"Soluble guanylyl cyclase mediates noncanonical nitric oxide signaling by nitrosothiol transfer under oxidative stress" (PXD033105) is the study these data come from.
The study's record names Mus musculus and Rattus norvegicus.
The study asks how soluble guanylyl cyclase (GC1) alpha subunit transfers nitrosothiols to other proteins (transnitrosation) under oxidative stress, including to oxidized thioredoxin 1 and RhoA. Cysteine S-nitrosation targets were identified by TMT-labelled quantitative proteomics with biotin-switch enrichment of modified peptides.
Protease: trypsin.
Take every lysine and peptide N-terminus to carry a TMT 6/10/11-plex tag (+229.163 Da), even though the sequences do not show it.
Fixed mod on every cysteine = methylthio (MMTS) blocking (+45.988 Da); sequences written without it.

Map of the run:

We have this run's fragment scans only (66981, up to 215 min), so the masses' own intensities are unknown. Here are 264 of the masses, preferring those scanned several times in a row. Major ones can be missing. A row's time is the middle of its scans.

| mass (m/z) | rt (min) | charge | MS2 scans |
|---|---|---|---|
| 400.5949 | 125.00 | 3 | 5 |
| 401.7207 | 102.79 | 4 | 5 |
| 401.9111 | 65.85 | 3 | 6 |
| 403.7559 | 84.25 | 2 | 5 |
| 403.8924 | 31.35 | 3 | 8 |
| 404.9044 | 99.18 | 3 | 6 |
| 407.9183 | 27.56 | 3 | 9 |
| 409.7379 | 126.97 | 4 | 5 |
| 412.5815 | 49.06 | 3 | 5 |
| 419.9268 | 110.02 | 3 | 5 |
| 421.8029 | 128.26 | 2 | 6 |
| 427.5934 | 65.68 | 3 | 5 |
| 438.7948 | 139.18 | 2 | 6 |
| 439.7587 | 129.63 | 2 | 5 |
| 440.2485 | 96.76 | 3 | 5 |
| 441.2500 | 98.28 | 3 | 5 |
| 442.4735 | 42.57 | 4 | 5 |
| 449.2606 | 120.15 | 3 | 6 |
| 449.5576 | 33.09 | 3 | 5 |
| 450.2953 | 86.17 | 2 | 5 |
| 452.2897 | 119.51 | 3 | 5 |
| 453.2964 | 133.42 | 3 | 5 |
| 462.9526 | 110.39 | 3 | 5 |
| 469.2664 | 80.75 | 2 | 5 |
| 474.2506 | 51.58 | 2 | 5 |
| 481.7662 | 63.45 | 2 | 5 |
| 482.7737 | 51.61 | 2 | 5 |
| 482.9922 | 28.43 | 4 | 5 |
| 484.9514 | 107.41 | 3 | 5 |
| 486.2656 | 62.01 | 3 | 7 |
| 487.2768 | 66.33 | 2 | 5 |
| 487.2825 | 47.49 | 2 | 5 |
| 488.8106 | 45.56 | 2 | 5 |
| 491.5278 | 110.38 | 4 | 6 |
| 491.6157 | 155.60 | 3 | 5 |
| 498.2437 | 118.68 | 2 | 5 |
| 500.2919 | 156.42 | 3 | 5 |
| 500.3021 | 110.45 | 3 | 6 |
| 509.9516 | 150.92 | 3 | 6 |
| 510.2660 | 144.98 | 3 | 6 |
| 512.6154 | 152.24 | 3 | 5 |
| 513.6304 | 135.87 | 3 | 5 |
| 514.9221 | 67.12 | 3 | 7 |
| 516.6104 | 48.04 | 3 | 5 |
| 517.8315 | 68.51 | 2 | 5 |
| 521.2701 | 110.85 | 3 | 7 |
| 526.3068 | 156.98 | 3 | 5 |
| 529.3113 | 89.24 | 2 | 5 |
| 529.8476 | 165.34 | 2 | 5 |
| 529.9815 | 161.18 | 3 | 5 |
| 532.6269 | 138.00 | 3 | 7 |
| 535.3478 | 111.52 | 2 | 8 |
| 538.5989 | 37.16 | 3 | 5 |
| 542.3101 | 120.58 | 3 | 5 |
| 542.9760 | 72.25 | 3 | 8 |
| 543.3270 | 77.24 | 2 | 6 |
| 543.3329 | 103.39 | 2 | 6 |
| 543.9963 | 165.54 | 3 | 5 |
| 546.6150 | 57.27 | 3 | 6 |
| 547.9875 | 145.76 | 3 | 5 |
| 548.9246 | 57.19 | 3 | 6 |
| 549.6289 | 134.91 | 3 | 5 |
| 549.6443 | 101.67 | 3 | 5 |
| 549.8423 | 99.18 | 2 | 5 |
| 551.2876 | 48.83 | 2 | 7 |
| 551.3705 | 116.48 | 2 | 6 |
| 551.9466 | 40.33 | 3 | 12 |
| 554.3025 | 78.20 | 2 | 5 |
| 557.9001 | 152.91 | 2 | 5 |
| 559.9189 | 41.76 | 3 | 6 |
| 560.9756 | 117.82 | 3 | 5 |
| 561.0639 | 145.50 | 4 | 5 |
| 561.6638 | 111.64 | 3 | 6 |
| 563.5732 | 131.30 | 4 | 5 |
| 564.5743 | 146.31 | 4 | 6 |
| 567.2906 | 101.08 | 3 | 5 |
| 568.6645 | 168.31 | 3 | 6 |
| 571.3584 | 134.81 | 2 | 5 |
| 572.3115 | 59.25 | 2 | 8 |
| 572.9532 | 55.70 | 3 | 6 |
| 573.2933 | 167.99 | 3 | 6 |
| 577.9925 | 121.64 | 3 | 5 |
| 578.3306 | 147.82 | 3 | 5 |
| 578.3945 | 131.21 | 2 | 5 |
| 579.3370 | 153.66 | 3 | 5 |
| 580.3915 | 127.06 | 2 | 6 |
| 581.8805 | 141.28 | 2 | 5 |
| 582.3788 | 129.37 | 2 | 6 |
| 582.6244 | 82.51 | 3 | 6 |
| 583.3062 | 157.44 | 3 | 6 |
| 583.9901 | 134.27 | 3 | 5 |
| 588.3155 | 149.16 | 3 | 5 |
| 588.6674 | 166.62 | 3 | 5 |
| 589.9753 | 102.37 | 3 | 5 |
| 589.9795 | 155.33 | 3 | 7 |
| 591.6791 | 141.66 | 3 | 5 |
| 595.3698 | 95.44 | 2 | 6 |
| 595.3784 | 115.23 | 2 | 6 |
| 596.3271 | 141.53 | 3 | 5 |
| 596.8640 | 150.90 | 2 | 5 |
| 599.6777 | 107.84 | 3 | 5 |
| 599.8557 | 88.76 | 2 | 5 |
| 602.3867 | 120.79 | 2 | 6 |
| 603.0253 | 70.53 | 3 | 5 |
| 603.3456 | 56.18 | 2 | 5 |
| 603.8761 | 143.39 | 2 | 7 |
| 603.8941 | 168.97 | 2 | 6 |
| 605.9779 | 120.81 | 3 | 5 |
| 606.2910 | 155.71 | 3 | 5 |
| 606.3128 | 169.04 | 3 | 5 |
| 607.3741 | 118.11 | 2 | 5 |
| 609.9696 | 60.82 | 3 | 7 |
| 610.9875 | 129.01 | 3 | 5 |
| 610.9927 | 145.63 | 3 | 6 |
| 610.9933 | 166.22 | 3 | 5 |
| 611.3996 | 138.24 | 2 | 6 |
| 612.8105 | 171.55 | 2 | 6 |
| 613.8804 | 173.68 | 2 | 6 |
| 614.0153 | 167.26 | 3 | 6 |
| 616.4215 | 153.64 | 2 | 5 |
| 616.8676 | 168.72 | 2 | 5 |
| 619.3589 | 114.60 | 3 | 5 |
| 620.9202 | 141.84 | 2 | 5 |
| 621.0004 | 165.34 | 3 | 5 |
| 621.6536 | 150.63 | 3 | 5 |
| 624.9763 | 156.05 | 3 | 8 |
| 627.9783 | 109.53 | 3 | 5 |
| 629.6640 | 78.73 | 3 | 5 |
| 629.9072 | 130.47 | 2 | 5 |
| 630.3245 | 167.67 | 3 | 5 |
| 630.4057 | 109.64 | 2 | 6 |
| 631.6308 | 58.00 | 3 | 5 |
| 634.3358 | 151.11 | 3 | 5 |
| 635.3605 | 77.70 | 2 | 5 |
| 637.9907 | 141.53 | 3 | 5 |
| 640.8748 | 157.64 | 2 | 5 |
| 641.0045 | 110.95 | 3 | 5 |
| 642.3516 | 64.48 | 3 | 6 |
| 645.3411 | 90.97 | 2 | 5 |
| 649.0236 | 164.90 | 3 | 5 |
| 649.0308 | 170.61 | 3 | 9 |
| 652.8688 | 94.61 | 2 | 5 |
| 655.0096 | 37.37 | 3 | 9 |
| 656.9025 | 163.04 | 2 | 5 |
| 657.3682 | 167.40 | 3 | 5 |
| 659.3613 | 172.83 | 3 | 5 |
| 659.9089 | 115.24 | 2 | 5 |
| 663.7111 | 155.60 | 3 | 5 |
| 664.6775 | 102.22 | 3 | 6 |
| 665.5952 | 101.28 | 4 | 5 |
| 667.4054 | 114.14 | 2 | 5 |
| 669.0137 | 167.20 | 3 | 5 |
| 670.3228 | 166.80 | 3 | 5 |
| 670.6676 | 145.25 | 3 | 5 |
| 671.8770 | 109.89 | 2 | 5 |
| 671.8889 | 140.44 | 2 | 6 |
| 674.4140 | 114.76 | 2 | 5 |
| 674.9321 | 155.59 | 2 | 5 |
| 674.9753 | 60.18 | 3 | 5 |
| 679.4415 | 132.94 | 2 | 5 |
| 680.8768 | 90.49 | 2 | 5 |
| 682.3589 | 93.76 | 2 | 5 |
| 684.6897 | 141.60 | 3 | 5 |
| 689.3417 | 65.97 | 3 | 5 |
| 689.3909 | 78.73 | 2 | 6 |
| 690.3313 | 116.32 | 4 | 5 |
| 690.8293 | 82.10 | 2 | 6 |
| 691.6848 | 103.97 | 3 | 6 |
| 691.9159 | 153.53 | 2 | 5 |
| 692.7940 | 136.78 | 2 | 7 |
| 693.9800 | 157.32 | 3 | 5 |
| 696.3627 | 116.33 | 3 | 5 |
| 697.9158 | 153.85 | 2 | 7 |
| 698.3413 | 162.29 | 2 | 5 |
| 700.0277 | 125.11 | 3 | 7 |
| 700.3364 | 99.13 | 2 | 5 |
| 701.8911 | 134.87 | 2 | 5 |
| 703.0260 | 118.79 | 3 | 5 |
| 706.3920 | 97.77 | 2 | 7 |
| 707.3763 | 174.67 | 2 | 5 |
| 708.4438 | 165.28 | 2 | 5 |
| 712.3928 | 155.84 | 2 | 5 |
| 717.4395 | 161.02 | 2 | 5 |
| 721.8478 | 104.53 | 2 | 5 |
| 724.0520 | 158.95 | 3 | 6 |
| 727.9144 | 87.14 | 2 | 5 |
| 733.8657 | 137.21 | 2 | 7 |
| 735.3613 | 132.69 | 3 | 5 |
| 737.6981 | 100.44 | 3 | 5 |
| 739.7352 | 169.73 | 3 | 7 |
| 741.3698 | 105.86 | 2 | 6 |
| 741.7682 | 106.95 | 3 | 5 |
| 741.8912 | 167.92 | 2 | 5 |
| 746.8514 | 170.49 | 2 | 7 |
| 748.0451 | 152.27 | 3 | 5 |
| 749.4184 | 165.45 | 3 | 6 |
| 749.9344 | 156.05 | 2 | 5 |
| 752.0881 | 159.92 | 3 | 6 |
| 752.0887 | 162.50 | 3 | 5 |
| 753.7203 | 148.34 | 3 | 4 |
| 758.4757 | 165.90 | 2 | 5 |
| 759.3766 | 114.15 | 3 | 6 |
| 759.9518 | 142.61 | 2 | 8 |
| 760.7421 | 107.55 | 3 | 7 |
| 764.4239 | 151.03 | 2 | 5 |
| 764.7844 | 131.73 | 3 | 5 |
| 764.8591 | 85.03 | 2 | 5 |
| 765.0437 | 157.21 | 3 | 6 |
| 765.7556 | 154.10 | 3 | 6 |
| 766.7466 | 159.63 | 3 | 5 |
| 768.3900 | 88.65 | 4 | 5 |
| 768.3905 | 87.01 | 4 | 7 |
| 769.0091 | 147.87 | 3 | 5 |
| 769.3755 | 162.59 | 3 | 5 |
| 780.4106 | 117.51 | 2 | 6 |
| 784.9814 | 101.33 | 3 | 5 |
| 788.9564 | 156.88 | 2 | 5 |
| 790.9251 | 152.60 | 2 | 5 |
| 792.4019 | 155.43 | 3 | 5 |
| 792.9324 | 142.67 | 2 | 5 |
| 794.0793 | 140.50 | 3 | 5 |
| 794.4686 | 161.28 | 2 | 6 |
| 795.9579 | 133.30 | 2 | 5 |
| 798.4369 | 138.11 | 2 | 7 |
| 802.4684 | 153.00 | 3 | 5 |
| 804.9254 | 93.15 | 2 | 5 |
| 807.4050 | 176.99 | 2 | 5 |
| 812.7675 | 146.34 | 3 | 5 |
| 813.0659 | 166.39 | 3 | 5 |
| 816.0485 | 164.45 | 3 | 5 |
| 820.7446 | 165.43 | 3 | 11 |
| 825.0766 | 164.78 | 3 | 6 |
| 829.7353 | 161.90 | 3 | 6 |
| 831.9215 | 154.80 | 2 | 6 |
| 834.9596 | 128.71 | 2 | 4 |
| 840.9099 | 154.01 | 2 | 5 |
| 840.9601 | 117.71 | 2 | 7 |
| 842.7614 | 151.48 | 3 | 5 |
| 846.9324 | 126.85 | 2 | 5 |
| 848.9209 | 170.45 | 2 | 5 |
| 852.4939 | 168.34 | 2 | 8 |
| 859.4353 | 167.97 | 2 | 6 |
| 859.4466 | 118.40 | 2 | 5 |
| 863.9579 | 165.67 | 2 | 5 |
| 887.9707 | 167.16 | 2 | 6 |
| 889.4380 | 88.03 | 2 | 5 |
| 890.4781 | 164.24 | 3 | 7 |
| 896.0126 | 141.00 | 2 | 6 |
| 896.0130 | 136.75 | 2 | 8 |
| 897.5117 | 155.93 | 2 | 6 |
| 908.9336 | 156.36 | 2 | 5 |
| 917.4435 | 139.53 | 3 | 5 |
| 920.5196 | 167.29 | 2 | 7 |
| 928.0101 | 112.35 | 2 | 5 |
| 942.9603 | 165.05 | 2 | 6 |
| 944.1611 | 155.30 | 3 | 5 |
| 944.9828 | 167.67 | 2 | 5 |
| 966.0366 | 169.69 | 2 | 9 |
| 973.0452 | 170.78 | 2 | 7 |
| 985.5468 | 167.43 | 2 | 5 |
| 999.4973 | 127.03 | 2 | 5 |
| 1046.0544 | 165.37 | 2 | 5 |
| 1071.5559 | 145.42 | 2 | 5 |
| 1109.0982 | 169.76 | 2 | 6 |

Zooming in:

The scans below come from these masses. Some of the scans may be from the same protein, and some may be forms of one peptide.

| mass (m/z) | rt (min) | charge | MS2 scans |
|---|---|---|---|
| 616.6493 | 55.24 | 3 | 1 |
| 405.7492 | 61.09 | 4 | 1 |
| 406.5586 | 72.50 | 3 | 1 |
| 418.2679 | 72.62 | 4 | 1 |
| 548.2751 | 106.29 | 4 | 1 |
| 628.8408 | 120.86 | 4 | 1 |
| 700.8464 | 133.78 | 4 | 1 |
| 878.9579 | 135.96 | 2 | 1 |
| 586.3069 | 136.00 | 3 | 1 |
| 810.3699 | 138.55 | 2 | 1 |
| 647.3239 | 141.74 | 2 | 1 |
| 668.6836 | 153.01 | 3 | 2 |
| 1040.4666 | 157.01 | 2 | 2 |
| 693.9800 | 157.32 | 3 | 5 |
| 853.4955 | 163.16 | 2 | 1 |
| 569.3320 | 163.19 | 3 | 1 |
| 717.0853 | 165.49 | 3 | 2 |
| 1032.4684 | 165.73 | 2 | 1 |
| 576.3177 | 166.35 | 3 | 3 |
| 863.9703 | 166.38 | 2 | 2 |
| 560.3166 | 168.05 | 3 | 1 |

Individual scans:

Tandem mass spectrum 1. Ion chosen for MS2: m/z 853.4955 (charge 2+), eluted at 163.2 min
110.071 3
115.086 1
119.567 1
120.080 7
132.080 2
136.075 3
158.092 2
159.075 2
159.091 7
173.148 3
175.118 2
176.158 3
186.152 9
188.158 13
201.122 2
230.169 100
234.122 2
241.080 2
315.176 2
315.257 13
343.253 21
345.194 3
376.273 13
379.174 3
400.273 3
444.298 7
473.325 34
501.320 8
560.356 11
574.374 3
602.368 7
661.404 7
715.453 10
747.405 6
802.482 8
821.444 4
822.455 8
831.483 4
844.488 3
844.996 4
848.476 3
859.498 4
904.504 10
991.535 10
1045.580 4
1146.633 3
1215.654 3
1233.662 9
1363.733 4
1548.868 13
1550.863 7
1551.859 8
Call: LTGTLSGWTSPK
Est. probability: 99%
Assigned peaks: {"376.273": "y1", "473.325": "y2", "560.356": "y3", "661.404": "y4", "904.504": "y6", "991.535": "y7", "1363.733": "y11", "343.253": "b1", "444.298": "b2", "501.320": "b3", "602.368": "b4", "715.453": "b5", "802.482": "b6", "859.498": "b7", "1045.580": "b8", "1146.633": "b9", "1233.662": "b10", "1215.654": "b10-H2O", "315.257": "a1", "574.374": "a4", "844.488": "precursor-H2O++", "159.075": "internal TG", "201.122": "internal LS", "159.091": "Imm-W", "230.169": "whole tag", "844.996": "precursor-H2O++ iso1"}

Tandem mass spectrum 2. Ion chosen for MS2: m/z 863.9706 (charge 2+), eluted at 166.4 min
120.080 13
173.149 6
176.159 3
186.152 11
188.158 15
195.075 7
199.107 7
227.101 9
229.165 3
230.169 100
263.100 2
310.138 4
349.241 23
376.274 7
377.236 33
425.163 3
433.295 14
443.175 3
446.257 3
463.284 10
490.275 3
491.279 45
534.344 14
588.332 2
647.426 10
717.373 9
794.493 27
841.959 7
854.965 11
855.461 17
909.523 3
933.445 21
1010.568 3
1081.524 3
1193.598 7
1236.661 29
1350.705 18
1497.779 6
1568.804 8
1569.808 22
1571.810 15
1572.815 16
Call: FNPETDFLTGK
Est. probability: 99%
Assigned peaks: {"376.274": "y1", "433.295": "y2", "534.344": "y3", "647.426": "y4", "794.493": "y5", "909.523": "y6", "1010.568": "y7", "1236.661": "y9", "1350.705": "y10", "377.236": "b1", "491.279": "b2", "588.332": "b3", "717.373": "b4", "933.445": "b6", "1193.598": "b8", "446.257": "y6-H2O++", "349.241": "a1", "463.284": "a2", "854.965": "precursor-H2O++", "855.461": "precursor-NH3++", "199.107": "internal PE-CO", "227.101": "internal PE", "263.100": "internal DF", "443.175": "internal PETD", "120.080": "Imm-F", "230.169": "whole tag"}

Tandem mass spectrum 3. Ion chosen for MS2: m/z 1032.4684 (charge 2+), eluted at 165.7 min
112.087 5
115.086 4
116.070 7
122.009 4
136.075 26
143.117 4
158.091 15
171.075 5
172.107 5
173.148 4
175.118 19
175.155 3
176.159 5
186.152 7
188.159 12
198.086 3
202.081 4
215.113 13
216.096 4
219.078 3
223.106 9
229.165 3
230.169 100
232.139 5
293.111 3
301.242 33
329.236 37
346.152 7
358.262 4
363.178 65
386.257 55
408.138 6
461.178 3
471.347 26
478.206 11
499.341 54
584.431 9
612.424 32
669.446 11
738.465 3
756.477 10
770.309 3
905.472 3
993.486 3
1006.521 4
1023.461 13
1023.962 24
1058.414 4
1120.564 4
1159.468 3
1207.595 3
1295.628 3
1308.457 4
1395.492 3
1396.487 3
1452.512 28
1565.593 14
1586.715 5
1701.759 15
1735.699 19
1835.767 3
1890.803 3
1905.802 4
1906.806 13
Call: VGLIGSCTNSSYEDMGR
Est. probability: 99%
Assigned peaks: {"175.118": "y1", "232.139": "y2", "363.178": "y3", "478.206": "y4", "770.309": "y6", "1058.414": "y9", "1159.468": "y10", "1308.457": "y11", "1395.492": "y12", "1452.512": "y13", "1565.593": "y14", "1735.699": "y16", "329.236": "b1", "386.257": "b2", "499.341": "b3", "612.424": "b4", "669.446": "b5", "756.477": "b6", "905.472": "b7", "1006.521": "b8", "1120.564": "b9", "1207.595": "b10", "1701.759": "b14", "158.091": "y1-NH3", "215.113": "y2-NH3", "346.152": "y3-NH3", "461.178": "y4-NH3", "738.465": "b6-H2O", "301.242": "a1", "358.262": "a2", "471.347": "a3", "584.431": "a4", "1023.461": "precursor-H2O++", "1023.962": "precursor-NH3++", "198.086": "internal TN-H2O", "202.081": "internal NS", "216.096": "internal TN", "293.111": "internal YE", "408.138": "internal YED", "112.087": "Imm-R-NH3", "136.075": "Imm-Y", "230.169": "whole tag", "1396.487": "y12 iso1"}

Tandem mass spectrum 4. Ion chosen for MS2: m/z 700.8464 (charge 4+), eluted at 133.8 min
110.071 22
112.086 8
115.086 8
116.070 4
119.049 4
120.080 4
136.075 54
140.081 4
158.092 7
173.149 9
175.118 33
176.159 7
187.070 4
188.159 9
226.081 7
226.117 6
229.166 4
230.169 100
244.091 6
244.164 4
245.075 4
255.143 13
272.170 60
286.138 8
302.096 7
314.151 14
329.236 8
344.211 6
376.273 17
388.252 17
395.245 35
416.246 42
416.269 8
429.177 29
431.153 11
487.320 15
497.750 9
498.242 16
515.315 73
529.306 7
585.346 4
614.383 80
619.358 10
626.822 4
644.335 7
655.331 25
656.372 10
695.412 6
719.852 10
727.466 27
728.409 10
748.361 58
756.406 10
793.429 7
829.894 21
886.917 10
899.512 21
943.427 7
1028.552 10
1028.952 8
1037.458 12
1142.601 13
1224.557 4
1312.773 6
Call: WVVIGDENYGEGSSREHAALEPR
Est. probability: 99%
Assigned peaks: {"175.118": "y1", "272.170": "y2", "656.372": "y6", "793.429": "y7", "626.822": "y11++", "655.331": "y12++", "719.852": "y13++", "748.361": "y14++", "829.894": "y15++", "886.917": "y16++", "1037.458": "y19++", "416.246": "b1", "515.315": "b2", "614.383": "b3", "727.466": "b4", "899.512": "b6", "1028.552": "b7", "1142.601": "b8", "158.092": "y1-NH3", "255.143": "y2-NH3", "1028.952": "y19-NH3++", "388.252": "a1", "487.320": "a2", "187.070": "internal GE", "226.081": "internal EN-H2O", "244.091": "internal EN", "245.075": "internal DE", "286.138": "internal IGD", "302.096": "internal GDE", "110.071": "Imm-H", "112.086": "Imm-R-NH3", "136.075": "Imm-Y", "230.169": "whole tag"}

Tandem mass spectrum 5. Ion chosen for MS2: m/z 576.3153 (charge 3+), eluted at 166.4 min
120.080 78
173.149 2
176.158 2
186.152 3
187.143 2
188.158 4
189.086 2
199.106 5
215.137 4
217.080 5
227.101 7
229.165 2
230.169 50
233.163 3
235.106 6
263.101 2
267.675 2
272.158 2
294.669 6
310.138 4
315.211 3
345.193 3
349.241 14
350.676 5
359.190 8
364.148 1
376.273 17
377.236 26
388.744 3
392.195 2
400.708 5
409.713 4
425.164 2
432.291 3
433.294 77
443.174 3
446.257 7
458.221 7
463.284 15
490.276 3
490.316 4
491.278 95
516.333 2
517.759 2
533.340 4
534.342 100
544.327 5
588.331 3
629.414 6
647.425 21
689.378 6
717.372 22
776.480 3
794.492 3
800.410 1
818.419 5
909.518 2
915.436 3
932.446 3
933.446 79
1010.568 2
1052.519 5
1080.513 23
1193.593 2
The same neutral mass as scan 2, in a different charge state and at about the same time. Shared peaks include scan 2's b8, y1, y2, y3, y4, y5, y6 and y7.
Call: FNPETDFLTGK
Est. probability: 99%
Assigned peaks: {"376.273": "y1", "433.294": "y2", "534.342": "y3", "267.675": "y3++", "647.425": "y4", "794.492": "y5", "909.518": "y6", "1010.568": "y7", "377.236": "b1", "491.278": "b2", "588.331": "b3", "717.372": "b4", "818.419": "b5", "933.446": "b6", "1080.513": "b7", "1193.593": "b8", "516.333": "y3-H2O", "629.414": "y4-H2O", "315.211": "y4-H2O++", "776.480": "y5-H2O", "388.744": "y5-H2O++", "446.257": "y6-H2O++", "800.410": "b5-H2O", "915.436": "b6-H2O", "349.241": "a1", "463.284": "a2", "689.378": "a4", "1052.519": "a7", "187.143": "internal LT-CO", "189.086": "internal TD-CO", "199.106": "internal PE-CO", "215.137": "internal LT", "217.080": "internal TD", "227.101": "internal PE", "235.106": "internal DF-CO", "263.101": "internal DF", "272.158": "internal LTG", "364.148": "internal TDF", "443.174": "internal PETD", "120.080": "Imm-F", "230.169": "whole tag"}

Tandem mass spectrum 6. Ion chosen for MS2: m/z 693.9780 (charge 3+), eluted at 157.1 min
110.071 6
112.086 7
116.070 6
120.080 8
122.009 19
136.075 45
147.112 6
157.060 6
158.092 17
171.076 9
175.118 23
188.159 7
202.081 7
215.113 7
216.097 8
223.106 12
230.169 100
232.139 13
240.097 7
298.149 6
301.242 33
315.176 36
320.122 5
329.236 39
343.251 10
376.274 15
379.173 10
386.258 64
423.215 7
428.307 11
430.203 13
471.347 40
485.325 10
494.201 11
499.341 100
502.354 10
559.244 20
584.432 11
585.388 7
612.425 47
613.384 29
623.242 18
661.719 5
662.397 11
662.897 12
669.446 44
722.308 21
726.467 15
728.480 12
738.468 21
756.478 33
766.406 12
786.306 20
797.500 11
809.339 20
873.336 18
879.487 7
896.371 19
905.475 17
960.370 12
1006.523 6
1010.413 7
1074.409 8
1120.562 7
Against scan 3, this peptide measures about 15.99 Da heavier. The peaks in common include scan 3's b4, b5, b6, b7, b8, b9, y1 and y2. Moved by the same mass: that scan's y3 to 379.173, y4 to 494.201, y6 to 786.306, y9 to 1074.409.
Call: VGLIGSCTNSSYEDM[+15.9949]GR
Est. probability: 99%
Assigned peaks: {"175.118": "y1", "232.139": "y2", "379.173": "y3", "494.201": "y4", "623.242": "y5", "786.306": "y6", "873.336": "y7", "960.370": "y8", "1074.409": "y9", "329.236": "b1", "386.258": "b2", "499.341": "b3", "612.425": "b4", "669.446": "b5", "756.478": "b6", "905.475": "b7", "1006.523": "b8", "1120.562": "b9", "158.092": "y1-NH3", "215.113": "y2-NH3", "315.176": "y3-CH4SO", "430.203": "y4-CH4SO", "559.244": "y5-CH4SO", "722.308": "y6-CH4SO", "809.339": "y7-CH4SO", "896.371": "y8-CH4SO", "1010.413": "y9-CH4SO", "738.468": "b6-H2O", "301.242": "a1", "471.347": "a3", "584.432": "a4", "728.480": "a6", "202.081": "internal NS", "216.097": "internal TN", "112.086": "Imm-R-NH3", "136.075": "Imm-Y", "230.169": "whole tag"}

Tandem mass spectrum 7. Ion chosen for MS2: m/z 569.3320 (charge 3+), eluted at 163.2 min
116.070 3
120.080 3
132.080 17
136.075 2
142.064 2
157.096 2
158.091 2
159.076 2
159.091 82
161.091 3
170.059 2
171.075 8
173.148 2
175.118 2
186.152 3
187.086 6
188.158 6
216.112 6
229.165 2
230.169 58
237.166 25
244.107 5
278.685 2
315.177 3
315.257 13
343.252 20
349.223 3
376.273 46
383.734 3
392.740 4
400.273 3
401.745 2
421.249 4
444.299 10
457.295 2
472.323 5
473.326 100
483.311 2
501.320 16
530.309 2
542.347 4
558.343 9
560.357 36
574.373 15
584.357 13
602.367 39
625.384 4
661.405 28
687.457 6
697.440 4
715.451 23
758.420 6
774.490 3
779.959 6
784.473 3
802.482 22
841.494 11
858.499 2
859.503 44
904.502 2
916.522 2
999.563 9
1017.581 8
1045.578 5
Same neutral mass as scan 1, at another charge and at about the same time. Recurring here: that scan's b6, b7, b8, y1, y2, y3, y4 and y6.
Call: LTGTLSGWTSPK
Est. probability: 99%
Assigned peaks: {"376.273": "y1", "473.326": "y2", "237.166": "y2++", "560.357": "y3", "661.405": "y4", "904.502": "y6", "343.252": "b1", "444.299": "b2", "501.320": "b3", "602.367": "b4", "715.451": "b5", "802.482": "b6", "859.503": "b7", "1045.578": "b8", "542.347": "y3-H2O", "483.311": "b3-H2O", "584.357": "b4-H2O", "697.440": "b5-H2O", "784.473": "b6-H2O", "841.494": "b7-H2O", "315.257": "a1", "574.373": "a4", "687.457": "a5", "774.490": "a6", "1017.581": "a8", "159.076": "internal TG", "216.112": "internal GW-CO", "244.107": "internal GW", "159.091": "Imm-W", "230.169": "whole tag"}

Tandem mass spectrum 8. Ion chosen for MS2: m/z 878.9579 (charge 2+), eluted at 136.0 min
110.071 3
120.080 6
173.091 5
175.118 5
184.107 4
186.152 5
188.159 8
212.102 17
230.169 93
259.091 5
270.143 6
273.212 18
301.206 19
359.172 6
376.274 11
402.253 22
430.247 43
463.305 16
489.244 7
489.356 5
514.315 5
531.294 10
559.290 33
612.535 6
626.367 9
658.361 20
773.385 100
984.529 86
Call: AEEVDPNFYSK
Est. probability: 99%
Assigned peaks: {"376.274": "y1", "463.305": "y2", "626.367": "y3", "984.529": "y6", "301.206": "b1", "430.247": "b2", "559.290": "b3", "658.361": "b4", "773.385": "b5", "273.212": "a1", "402.253": "a2", "531.294": "a3", "184.107": "internal PN-CO", "212.102": "internal PN", "259.091": "internal EE", "359.172": "internal PNF", "120.080": "Imm-F", "230.169": "whole tag"}

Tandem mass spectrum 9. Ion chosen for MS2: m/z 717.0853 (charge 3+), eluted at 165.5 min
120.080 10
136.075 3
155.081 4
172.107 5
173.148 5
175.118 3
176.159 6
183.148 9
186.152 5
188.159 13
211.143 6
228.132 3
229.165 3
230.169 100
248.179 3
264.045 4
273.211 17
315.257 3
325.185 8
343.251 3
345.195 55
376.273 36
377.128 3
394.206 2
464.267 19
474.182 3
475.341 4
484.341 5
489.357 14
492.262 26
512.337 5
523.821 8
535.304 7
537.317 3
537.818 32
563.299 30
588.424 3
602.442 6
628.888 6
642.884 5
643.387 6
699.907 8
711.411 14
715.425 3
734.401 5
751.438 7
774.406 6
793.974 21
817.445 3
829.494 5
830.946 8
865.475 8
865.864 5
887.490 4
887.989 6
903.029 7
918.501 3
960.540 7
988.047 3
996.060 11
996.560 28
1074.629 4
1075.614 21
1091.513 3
Call: DFAPGKPLNCIIK
Est. probability: 99%
Assigned peaks: {"376.273": "y1", "489.357": "y2", "602.442": "y3", "751.438": "y4", "865.475": "y5", "1075.614": "y7", "793.974": "y10++", "829.494": "y11++", "903.029": "y12++", "345.195": "b1", "492.262": "b2", "563.299": "b3", "1074.629": "b6", "537.818": "b6++", "642.884": "b8++", "699.907": "b9++", "774.406": "b10++", "830.946": "b11++", "887.490": "b12++", "464.267": "a2", "535.304": "a3", "711.411": "precursor-NH3+++", "155.081": "internal PG", "183.148": "internal PL-CO", "211.143": "internal PL", "228.132": "internal LN", "264.045": "internal NC", "325.185": "internal PLN", "377.128": "internal LNC", "474.182": "internal PLNC", "512.337": "internal PGK", "120.080": "Imm-F", "230.169": "whole tag", "643.387": "b8++ iso1", "887.989": "b12++ iso1"}

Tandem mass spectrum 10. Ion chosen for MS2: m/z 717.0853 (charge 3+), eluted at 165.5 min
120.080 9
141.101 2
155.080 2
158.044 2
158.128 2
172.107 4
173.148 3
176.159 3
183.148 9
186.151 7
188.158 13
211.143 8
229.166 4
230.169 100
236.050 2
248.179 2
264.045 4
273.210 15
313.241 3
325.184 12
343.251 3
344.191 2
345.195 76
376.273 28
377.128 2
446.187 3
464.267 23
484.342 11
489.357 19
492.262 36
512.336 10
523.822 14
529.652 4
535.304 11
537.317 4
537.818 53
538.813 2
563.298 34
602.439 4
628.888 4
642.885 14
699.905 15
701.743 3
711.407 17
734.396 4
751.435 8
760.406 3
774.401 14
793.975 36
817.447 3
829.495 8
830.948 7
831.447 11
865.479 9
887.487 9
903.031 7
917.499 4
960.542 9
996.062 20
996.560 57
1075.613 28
Same precursor as scan 9 and at about the same time. Shared peaks include that scan's y2, y3, y4, y5, y7, y10++, y11++ and y12++.
Call: DFAPGKPLNCIIK
Est. probability: 99%
Assigned peaks: {"376.273": "y1", "489.357": "y2", "602.439": "y3", "751.435": "y4", "865.479": "y5", "1075.613": "y7", "793.975": "y10++", "529.652": "y10+++", "829.495": "y11++", "903.031": "y12++", "345.195": "b1", "492.262": "b2", "563.298": "b3", "537.818": "b6++", "642.885": "b8++", "699.905": "b9++", "774.401": "b10++", "830.948": "b11++", "887.487": "b12++", "464.267": "a2", "535.304": "a3", "711.407": "precursor-NH3+++", "155.080": "internal PG", "183.148": "internal PL-CO", "211.143": "internal PL", "236.050": "internal NC-CO", "264.045": "internal NC", "325.184": "internal PLN", "377.128": "internal LNC", "512.336": "internal PGK", "120.080": "Imm-F", "230.169": "whole tag", "831.447": "b11++ iso1"}

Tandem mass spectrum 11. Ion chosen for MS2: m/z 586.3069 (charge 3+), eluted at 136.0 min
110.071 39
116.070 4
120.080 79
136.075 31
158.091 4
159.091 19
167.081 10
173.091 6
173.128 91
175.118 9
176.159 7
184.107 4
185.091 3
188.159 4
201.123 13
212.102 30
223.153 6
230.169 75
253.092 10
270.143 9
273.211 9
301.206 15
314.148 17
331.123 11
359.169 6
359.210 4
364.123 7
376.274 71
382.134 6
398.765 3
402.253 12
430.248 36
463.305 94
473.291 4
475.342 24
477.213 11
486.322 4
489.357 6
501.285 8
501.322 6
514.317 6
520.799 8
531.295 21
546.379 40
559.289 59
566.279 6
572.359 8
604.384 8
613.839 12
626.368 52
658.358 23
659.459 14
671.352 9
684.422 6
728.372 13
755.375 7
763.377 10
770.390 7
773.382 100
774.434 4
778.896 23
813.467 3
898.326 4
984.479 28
The same neutral mass as scan 8, at another charge and at about the same time. Shared peaks include scan 8's b1, b2, b3, b4, b5, y1, y2 and y3.
Call: AEEVDPNFYSK
Est. probability: 99%
Assigned peaks: {"376.274": "y1", "463.305": "y2", "626.368": "y3", "301.206": "b1", "430.248": "b2", "559.289": "b3", "658.358": "b4", "773.382": "b5", "984.479": "b7", "223.153": "y2-H2O++", "755.375": "b5-H2O", "273.211": "a1", "402.253": "a2", "531.295": "a3", "184.107": "internal PN-CO", "212.102": "internal PN", "359.169": "internal PNF", "120.080": "Imm-F", "136.075": "Imm-Y", "230.169": "whole tag"}

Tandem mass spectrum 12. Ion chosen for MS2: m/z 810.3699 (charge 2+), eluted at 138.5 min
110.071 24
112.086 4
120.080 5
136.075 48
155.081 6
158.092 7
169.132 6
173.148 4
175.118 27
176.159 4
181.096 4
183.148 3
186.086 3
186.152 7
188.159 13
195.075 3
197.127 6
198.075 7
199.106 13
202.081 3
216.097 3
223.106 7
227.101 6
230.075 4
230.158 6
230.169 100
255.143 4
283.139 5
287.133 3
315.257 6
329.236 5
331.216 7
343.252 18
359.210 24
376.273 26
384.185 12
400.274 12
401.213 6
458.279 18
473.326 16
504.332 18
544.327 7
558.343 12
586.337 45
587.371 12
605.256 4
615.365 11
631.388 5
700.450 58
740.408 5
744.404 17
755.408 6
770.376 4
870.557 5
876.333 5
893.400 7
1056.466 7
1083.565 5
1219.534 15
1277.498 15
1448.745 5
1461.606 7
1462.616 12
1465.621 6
Call: LNSAECYYPER
Est. probability: 99%
Assigned peaks: {"175.118": "y1", "401.213": "y3", "876.333": "y6", "1277.498": "y10", "343.252": "b1", "544.327": "b3", "615.365": "b4", "744.404": "b5", "893.400": "b6", "1056.466": "b7", "1219.534": "b8", "158.092": "y1-NH3", "287.133": "y2-NH3", "384.185": "y3-NH3", "315.257": "a1", "587.371": "a4", "112.086": "Imm-R-NH3", "136.075": "Imm-Y", "230.169": "whole tag"}

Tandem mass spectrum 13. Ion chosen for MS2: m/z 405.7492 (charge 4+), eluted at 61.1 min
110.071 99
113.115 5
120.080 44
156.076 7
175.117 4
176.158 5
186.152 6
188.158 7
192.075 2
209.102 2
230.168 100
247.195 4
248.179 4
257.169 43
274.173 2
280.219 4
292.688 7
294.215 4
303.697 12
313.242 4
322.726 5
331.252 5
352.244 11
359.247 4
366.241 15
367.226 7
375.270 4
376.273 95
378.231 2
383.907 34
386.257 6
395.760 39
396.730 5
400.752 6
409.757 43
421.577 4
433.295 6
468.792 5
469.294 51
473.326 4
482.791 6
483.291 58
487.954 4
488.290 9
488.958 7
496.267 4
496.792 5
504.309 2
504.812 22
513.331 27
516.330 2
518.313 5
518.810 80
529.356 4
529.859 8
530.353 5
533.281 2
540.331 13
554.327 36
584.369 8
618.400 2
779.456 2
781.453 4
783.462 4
Call: KGSSFAAHK
Est. probability: 99%
Assigned peaks: {"376.273": "y1", "513.331": "y2", "257.169": "y2++", "584.369": "y3", "292.688": "y3++", "294.215": "b1++", "322.726": "b2++", "366.241": "b3++", "409.757": "b4++", "483.291": "b5++", "518.810": "b6++", "554.327": "b7++", "359.247": "y1-NH3", "400.752": "b4-H2O++", "209.102": "internal AH", "110.071": "Imm-H", "120.080": "Imm-F", "230.168": "whole tag"}

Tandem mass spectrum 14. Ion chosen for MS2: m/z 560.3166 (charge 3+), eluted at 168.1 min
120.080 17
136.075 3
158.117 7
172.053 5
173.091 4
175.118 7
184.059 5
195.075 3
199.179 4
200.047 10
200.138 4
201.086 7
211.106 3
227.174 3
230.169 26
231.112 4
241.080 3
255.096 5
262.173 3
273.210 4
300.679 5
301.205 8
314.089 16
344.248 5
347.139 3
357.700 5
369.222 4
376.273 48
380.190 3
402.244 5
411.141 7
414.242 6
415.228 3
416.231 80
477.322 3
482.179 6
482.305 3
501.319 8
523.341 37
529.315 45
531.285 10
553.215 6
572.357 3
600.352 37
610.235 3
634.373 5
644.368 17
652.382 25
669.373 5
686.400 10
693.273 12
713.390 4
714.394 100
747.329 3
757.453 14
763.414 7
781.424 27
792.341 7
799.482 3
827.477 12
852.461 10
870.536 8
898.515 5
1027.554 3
Call: ADIANLAEEFK
Est. probability: 99%
Assigned peaks: {"376.273": "y1", "523.341": "y2", "262.173": "y2++", "652.382": "y3", "781.424": "y4", "852.461": "y5", "301.205": "b1", "416.231": "b2", "529.315": "b3", "600.352": "b4", "714.394": "b5", "827.477": "b6", "898.515": "b7", "1027.554": "b8", "634.373": "y3-H2O", "763.414": "y4-H2O", "273.210": "a1", "501.319": "a3", "572.357": "a4", "686.400": "a5", "799.482": "a6", "173.091": "internal AE-CO", "201.086": "internal AE", "120.080": "Imm-F", "230.169": "whole tag"}

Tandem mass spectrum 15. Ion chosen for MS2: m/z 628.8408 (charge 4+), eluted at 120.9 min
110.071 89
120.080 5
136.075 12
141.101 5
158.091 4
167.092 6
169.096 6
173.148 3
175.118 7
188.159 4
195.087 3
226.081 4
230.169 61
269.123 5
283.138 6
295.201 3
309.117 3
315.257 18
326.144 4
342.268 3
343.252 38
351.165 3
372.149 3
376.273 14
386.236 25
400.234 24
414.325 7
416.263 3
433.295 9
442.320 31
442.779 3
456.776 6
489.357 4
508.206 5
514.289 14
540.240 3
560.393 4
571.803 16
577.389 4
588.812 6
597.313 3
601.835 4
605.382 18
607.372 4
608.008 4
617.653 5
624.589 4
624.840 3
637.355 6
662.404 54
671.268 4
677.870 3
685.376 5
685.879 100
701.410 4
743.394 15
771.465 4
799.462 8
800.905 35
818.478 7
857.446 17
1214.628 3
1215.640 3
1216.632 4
Call: IVYGHLDDPANQEIERGK
Est. probability: 99%
Assigned peaks: {"376.273": "y1", "433.295": "y2", "295.201": "y3++", "416.263": "y5++", "601.835": "y8++", "637.355": "y9++", "685.879": "y10++", "743.394": "y11++", "800.905": "y12++", "857.446": "y13++", "617.653": "y14+++", "343.252": "b1", "442.320": "b2", "605.382": "b3", "662.404": "b4", "799.462": "b5", "400.234": "b5++", "456.776": "b6++", "514.289": "b7++", "571.803": "b8++", "701.410": "y4-NH3", "315.257": "a1", "414.325": "a2", "577.389": "a3", "771.465": "a5", "624.589": "precursor-NH3++++", "141.101": "internal PA-CO", "167.092": "internal GH-CO", "169.096": "internal PA", "195.087": "internal GH", "283.138": "internal PAN", "372.149": "internal NQE", "540.240": "internal PANQE", "110.071": "Imm-H", "136.075": "Imm-Y", "230.169": "whole tag", "624.840": "precursor-NH3++++ iso1"}

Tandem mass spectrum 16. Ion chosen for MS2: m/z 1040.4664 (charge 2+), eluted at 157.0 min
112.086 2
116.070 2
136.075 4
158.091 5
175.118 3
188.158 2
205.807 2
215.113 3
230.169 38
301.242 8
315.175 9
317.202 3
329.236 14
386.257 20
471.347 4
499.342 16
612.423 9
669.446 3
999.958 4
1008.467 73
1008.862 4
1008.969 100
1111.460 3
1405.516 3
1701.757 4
Same neutral mass as scan 6, at another charge and at about the same time. Shared peaks include scan 6's b1, b2, b3, b4, b5 and y1.
Call: VGLIGSCTNSSYEDM[+15.9949]GR
Est. probability: 90%
Assigned peaks: {"175.118": "y1", "329.236": "b1", "386.257": "b2", "499.342": "b3", "612.423": "b4", "669.446": "b5", "1701.757": "b14", "158.091": "y1-NH3", "215.113": "y2-NH3", "315.175": "y3-CH4SO", "1111.460": "y10-CH4SO", "301.242": "a1", "471.347": "a3", "1008.467": "precursor-CH4SO++", "112.086": "Imm-R-NH3", "136.075": "Imm-Y", "230.169": "whole tag", "1008.969": "precursor-CH4SO++ iso1"}

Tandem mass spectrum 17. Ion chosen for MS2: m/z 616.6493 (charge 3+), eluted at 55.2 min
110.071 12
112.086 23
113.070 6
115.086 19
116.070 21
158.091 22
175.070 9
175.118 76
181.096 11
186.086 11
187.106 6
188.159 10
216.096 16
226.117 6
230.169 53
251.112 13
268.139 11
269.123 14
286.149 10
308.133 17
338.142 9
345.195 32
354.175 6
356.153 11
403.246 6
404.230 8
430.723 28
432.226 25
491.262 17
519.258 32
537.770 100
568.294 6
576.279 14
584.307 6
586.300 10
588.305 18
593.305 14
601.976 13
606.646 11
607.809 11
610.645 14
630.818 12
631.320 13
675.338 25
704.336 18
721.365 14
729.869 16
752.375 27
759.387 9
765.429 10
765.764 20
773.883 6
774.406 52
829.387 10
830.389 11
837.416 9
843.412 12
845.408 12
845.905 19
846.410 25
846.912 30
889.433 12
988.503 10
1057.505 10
Call: DSSGQRVDVSPTSQR
Est. probability: 99%
Assigned peaks: {"175.118": "y1", "588.305": "y5", "675.338": "y6", "774.406": "y7", "889.433": "y8", "988.503": "y9", "752.375": "y14++", "345.195": "b1", "432.226": "b2", "519.258": "b3", "576.279": "b4", "704.336": "b5", "430.723": "b6++", "537.770": "b8++", "630.818": "b10++", "729.869": "b12++", "837.416": "b14++", "158.091": "y1-NH3", "286.149": "y2-NH3", "843.412": "b6-NH3", "1057.505": "b8-NH3", "404.230": "a2", "610.645": "precursor-H2O+++", "175.070": "internal SS", "186.086": "internal GQ", "187.106": "internal VS", "216.096": "internal SQ", "112.086": "Imm-R-NH3", "230.169": "whole tag", "631.320": "b10++ iso1"}

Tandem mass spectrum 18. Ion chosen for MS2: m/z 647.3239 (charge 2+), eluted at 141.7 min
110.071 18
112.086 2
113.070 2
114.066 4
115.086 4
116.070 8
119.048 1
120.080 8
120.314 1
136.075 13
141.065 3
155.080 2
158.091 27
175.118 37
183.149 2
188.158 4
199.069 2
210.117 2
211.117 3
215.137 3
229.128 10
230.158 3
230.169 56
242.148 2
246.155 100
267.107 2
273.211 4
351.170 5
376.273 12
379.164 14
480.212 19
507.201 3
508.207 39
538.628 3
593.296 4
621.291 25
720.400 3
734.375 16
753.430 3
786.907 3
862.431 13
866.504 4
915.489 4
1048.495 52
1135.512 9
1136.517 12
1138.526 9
Call: CEILQADAR
Est. probability: 99%
Assigned peaks: {"175.118": "y1", "246.155": "y2", "915.489": "y8", "379.164": "b1", "508.207": "b2", "621.291": "b3", "734.375": "b4", "862.431": "b5", "1048.495": "b7", "158.091": "y1-NH3", "229.128": "y2-NH3", "351.170": "a1", "480.212": "a2", "593.296": "a3", "242.148": "internal LQ", "112.086": "Imm-R-NH3", "230.169": "whole tag"}

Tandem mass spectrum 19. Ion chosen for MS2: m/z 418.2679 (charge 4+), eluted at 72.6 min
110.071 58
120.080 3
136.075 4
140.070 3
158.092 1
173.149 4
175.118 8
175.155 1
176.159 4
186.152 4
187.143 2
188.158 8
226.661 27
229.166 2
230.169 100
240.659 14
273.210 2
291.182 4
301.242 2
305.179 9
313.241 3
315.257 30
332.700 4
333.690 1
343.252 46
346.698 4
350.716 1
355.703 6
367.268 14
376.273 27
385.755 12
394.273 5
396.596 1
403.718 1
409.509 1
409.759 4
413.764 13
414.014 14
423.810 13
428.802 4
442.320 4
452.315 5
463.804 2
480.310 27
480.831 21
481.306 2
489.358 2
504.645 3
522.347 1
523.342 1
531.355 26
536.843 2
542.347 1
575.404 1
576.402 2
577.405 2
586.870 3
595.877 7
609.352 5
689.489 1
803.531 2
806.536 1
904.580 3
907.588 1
Call: IHETNLKK
Est. probability: 99%
Assigned peaks: {"376.273": "y1", "367.268": "y2++", "423.810": "y3++", "480.831": "y4++", "531.355": "y5++", "595.877": "y6++", "343.252": "b1", "480.310": "b2", "240.659": "b2++", "609.352": "b3", "305.179": "b3++", "355.703": "b4++", "522.347": "y5-H2O++", "586.870": "y6-H2O++", "346.698": "b4-H2O++", "403.718": "b5-H2O++", "315.257": "a1", "452.315": "a2", "413.764": "precursor-H2O++++", "414.014": "precursor-NH3++++", "110.071": "Imm-H", "230.169": "whole tag"}

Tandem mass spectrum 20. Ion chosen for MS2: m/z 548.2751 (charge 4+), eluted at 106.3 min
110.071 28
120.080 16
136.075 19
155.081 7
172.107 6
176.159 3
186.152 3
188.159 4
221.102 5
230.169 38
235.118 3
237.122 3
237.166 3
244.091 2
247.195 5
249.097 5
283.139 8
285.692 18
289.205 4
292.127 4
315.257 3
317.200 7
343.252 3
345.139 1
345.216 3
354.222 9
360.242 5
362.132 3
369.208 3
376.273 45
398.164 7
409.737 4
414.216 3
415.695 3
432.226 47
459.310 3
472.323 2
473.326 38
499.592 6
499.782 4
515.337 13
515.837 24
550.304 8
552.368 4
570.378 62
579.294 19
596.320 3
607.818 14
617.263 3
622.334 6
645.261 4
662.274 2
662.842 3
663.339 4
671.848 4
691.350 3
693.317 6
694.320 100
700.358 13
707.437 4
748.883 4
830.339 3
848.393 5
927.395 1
Call: SDFDPGQDTYQHPPK
Est. probability: 99%
Assigned peaks: {"376.273": "y1", "473.326": "y2", "237.166": "y2++", "570.378": "y3", "285.692": "y3++", "707.437": "y4", "354.222": "y4++", "499.782": "y6++", "550.304": "y7++", "607.818": "y8++", "671.848": "y9++", "700.358": "y10++", "748.883": "y11++", "499.592": "y11+++", "317.200": "b1", "432.226": "b2", "579.294": "b3", "694.320": "b4", "848.393": "b6", "552.368": "y3-H2O", "409.737": "y5-NH3++", "662.842": "y9-H2O++", "663.339": "y9-NH3++", "691.350": "y10-H2O++", "414.216": "b2-H2O", "289.205": "a1", "155.081": "internal PG", "235.118": "internal HP", "244.091": "internal QD", "283.139": "internal PGQ", "292.127": "internal YQ", "345.139": "internal QDT", "398.164": "internal DPGQ", "662.274": "internal PGQDTY", "110.071": "Imm-H", "120.080": "Imm-F", "136.075": "Imm-Y", "230.169": "whole tag"}

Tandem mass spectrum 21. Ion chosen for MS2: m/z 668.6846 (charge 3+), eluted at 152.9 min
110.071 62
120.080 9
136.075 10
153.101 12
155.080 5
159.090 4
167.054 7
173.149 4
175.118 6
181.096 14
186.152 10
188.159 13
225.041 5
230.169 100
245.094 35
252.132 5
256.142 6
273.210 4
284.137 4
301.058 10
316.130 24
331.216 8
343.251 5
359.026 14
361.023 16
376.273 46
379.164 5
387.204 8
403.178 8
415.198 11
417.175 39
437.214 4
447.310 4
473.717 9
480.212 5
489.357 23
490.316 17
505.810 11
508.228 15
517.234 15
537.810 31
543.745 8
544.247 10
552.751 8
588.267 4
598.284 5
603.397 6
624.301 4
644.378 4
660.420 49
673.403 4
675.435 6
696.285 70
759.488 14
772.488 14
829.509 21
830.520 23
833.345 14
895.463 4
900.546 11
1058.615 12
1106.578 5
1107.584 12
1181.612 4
Call: CTTDHISAAGPWLK
Est. probability: 99%
Assigned peaks: {"376.273": "y1", "489.357": "y2", "675.435": "y3", "772.488": "y4", "829.509": "y5", "900.546": "y6", "1058.615": "y8", "379.164": "b1", "480.212": "b2", "696.285": "b4", "833.345": "b5", "417.175": "b5++", "473.717": "b6++", "517.234": "b7++", "552.751": "b8++", "588.267": "b9++", "508.228": "b7-H2O++", "543.745": "b8-H2O++", "155.080": "internal GP", "256.142": "internal PW-CO", "284.137": "internal PW", "110.071": "Imm-H", "159.090": "Imm-W", "230.169": "whole tag", "544.247": "b8-H2O++ iso1"}

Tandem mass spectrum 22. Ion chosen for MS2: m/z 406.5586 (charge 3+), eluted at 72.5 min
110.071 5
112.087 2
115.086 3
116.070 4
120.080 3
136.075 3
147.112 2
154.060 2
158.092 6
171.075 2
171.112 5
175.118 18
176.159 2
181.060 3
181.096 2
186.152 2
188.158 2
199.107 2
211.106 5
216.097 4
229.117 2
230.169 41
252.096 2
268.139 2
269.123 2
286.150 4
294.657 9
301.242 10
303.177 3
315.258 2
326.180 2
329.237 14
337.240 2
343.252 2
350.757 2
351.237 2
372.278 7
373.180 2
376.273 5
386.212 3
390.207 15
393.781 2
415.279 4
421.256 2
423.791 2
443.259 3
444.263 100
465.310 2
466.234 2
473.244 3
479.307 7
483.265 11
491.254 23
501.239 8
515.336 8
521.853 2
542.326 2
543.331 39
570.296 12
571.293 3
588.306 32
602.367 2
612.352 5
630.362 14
Call: VDVSPTSQR
Est. probability: 99%
Assigned peaks: {"175.118": "y1", "303.177": "y2", "390.207": "y3", "491.254": "y4", "588.306": "y5", "294.657": "y5++", "329.237": "b1", "444.263": "b2", "543.331": "b3", "630.362": "b4", "158.092": "y1-NH3", "286.150": "y2-NH3", "373.180": "y3-NH3", "473.244": "y4-H2O", "570.296": "y5-H2O", "612.352": "b4-H2O", "301.242": "a1", "515.336": "a3", "602.367": "a4", "171.112": "internal PT-CO", "181.096": "internal PT-H2O", "199.107": "internal PT", "216.097": "internal SQ", "112.087": "Imm-R-NH3", "230.169": "whole tag"}

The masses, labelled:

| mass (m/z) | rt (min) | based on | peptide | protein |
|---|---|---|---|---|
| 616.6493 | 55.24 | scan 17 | DSSGQRVDVSPTSQR | Aco2 |
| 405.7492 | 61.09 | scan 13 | KGSSFAAHK | Rmdn1 |
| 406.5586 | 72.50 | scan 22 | VDVSPTSQR | Aco2 |
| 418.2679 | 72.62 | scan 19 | IHETNLKK | Aco2 |
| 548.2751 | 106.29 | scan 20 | SDFDPGQDTYQHPPK | Aco2 |
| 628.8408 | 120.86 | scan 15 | IVYGHLDDPANQEIERGK | Aco2 |
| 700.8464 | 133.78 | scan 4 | WVVIGDENYGEGSSREHAALEPR | Aco2 |
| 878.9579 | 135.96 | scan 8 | AEEVDPNFYSK | Rmdn1 |
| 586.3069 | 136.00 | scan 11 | AEEVDPNFYSK | Rmdn1 |
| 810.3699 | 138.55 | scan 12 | LNSAECYYPER | Keap1 |
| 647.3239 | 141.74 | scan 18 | CEILQADAR | Keap1 |
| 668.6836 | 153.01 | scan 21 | CTTDHISAAGPWLK | Aco2 |
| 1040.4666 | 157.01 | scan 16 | VGLIGSCTNSSYEDM[+15.9949]GR | Aco2 |
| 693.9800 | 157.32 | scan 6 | VGLIGSCTNSSYEDM[+15.9949]GR | Aco2 |
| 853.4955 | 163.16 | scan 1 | LTGTLSGWTSPK | Aco2 |
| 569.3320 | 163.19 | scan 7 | LTGTLSGWTSPK | Aco2 |
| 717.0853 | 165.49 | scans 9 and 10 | DFAPGKPLNCIIK | Aco2 |
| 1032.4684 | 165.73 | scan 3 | VGLIGSCTNSSYEDMGR | Aco2 |
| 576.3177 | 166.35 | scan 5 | FNPETDFLTGK | Aco2 |
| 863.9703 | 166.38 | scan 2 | FNPETDFLTGK | Aco2 |
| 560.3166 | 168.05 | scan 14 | ADIANLAEEFK | Aco2 |

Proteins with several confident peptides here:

- Scans 1, 2, 3, 4, 5, 6, 7, 9, 10, 14, 15, 16, 17, 19, 20, 21 and 22: 12 peptides of Aconitate hydratase, mitochondrial (Aco2, Q9ER34, Rattus norvegicus). These scans cover residues 69-86, 234-245, 313-323, 379-395, 507-517, 535-564, 592-605, 657-679, 694-701 and 731-743 of its 780 residues.
- Scans 8, 11 and 13: 2 peptides of Regulator of microtubule dynamics protein 1 (Rmdn1, Q4G069, Rattus norvegicus). These scans cover residues 157-165 and 251-261 of its 310 residues.
- Scans 12 and 18: 2 peptides of Kelch-like ECH-associated protein 1 (Keap1, P57790, Rattus norvegicus). These scans cover residues 288-296 and 484-494 of its 624 residues.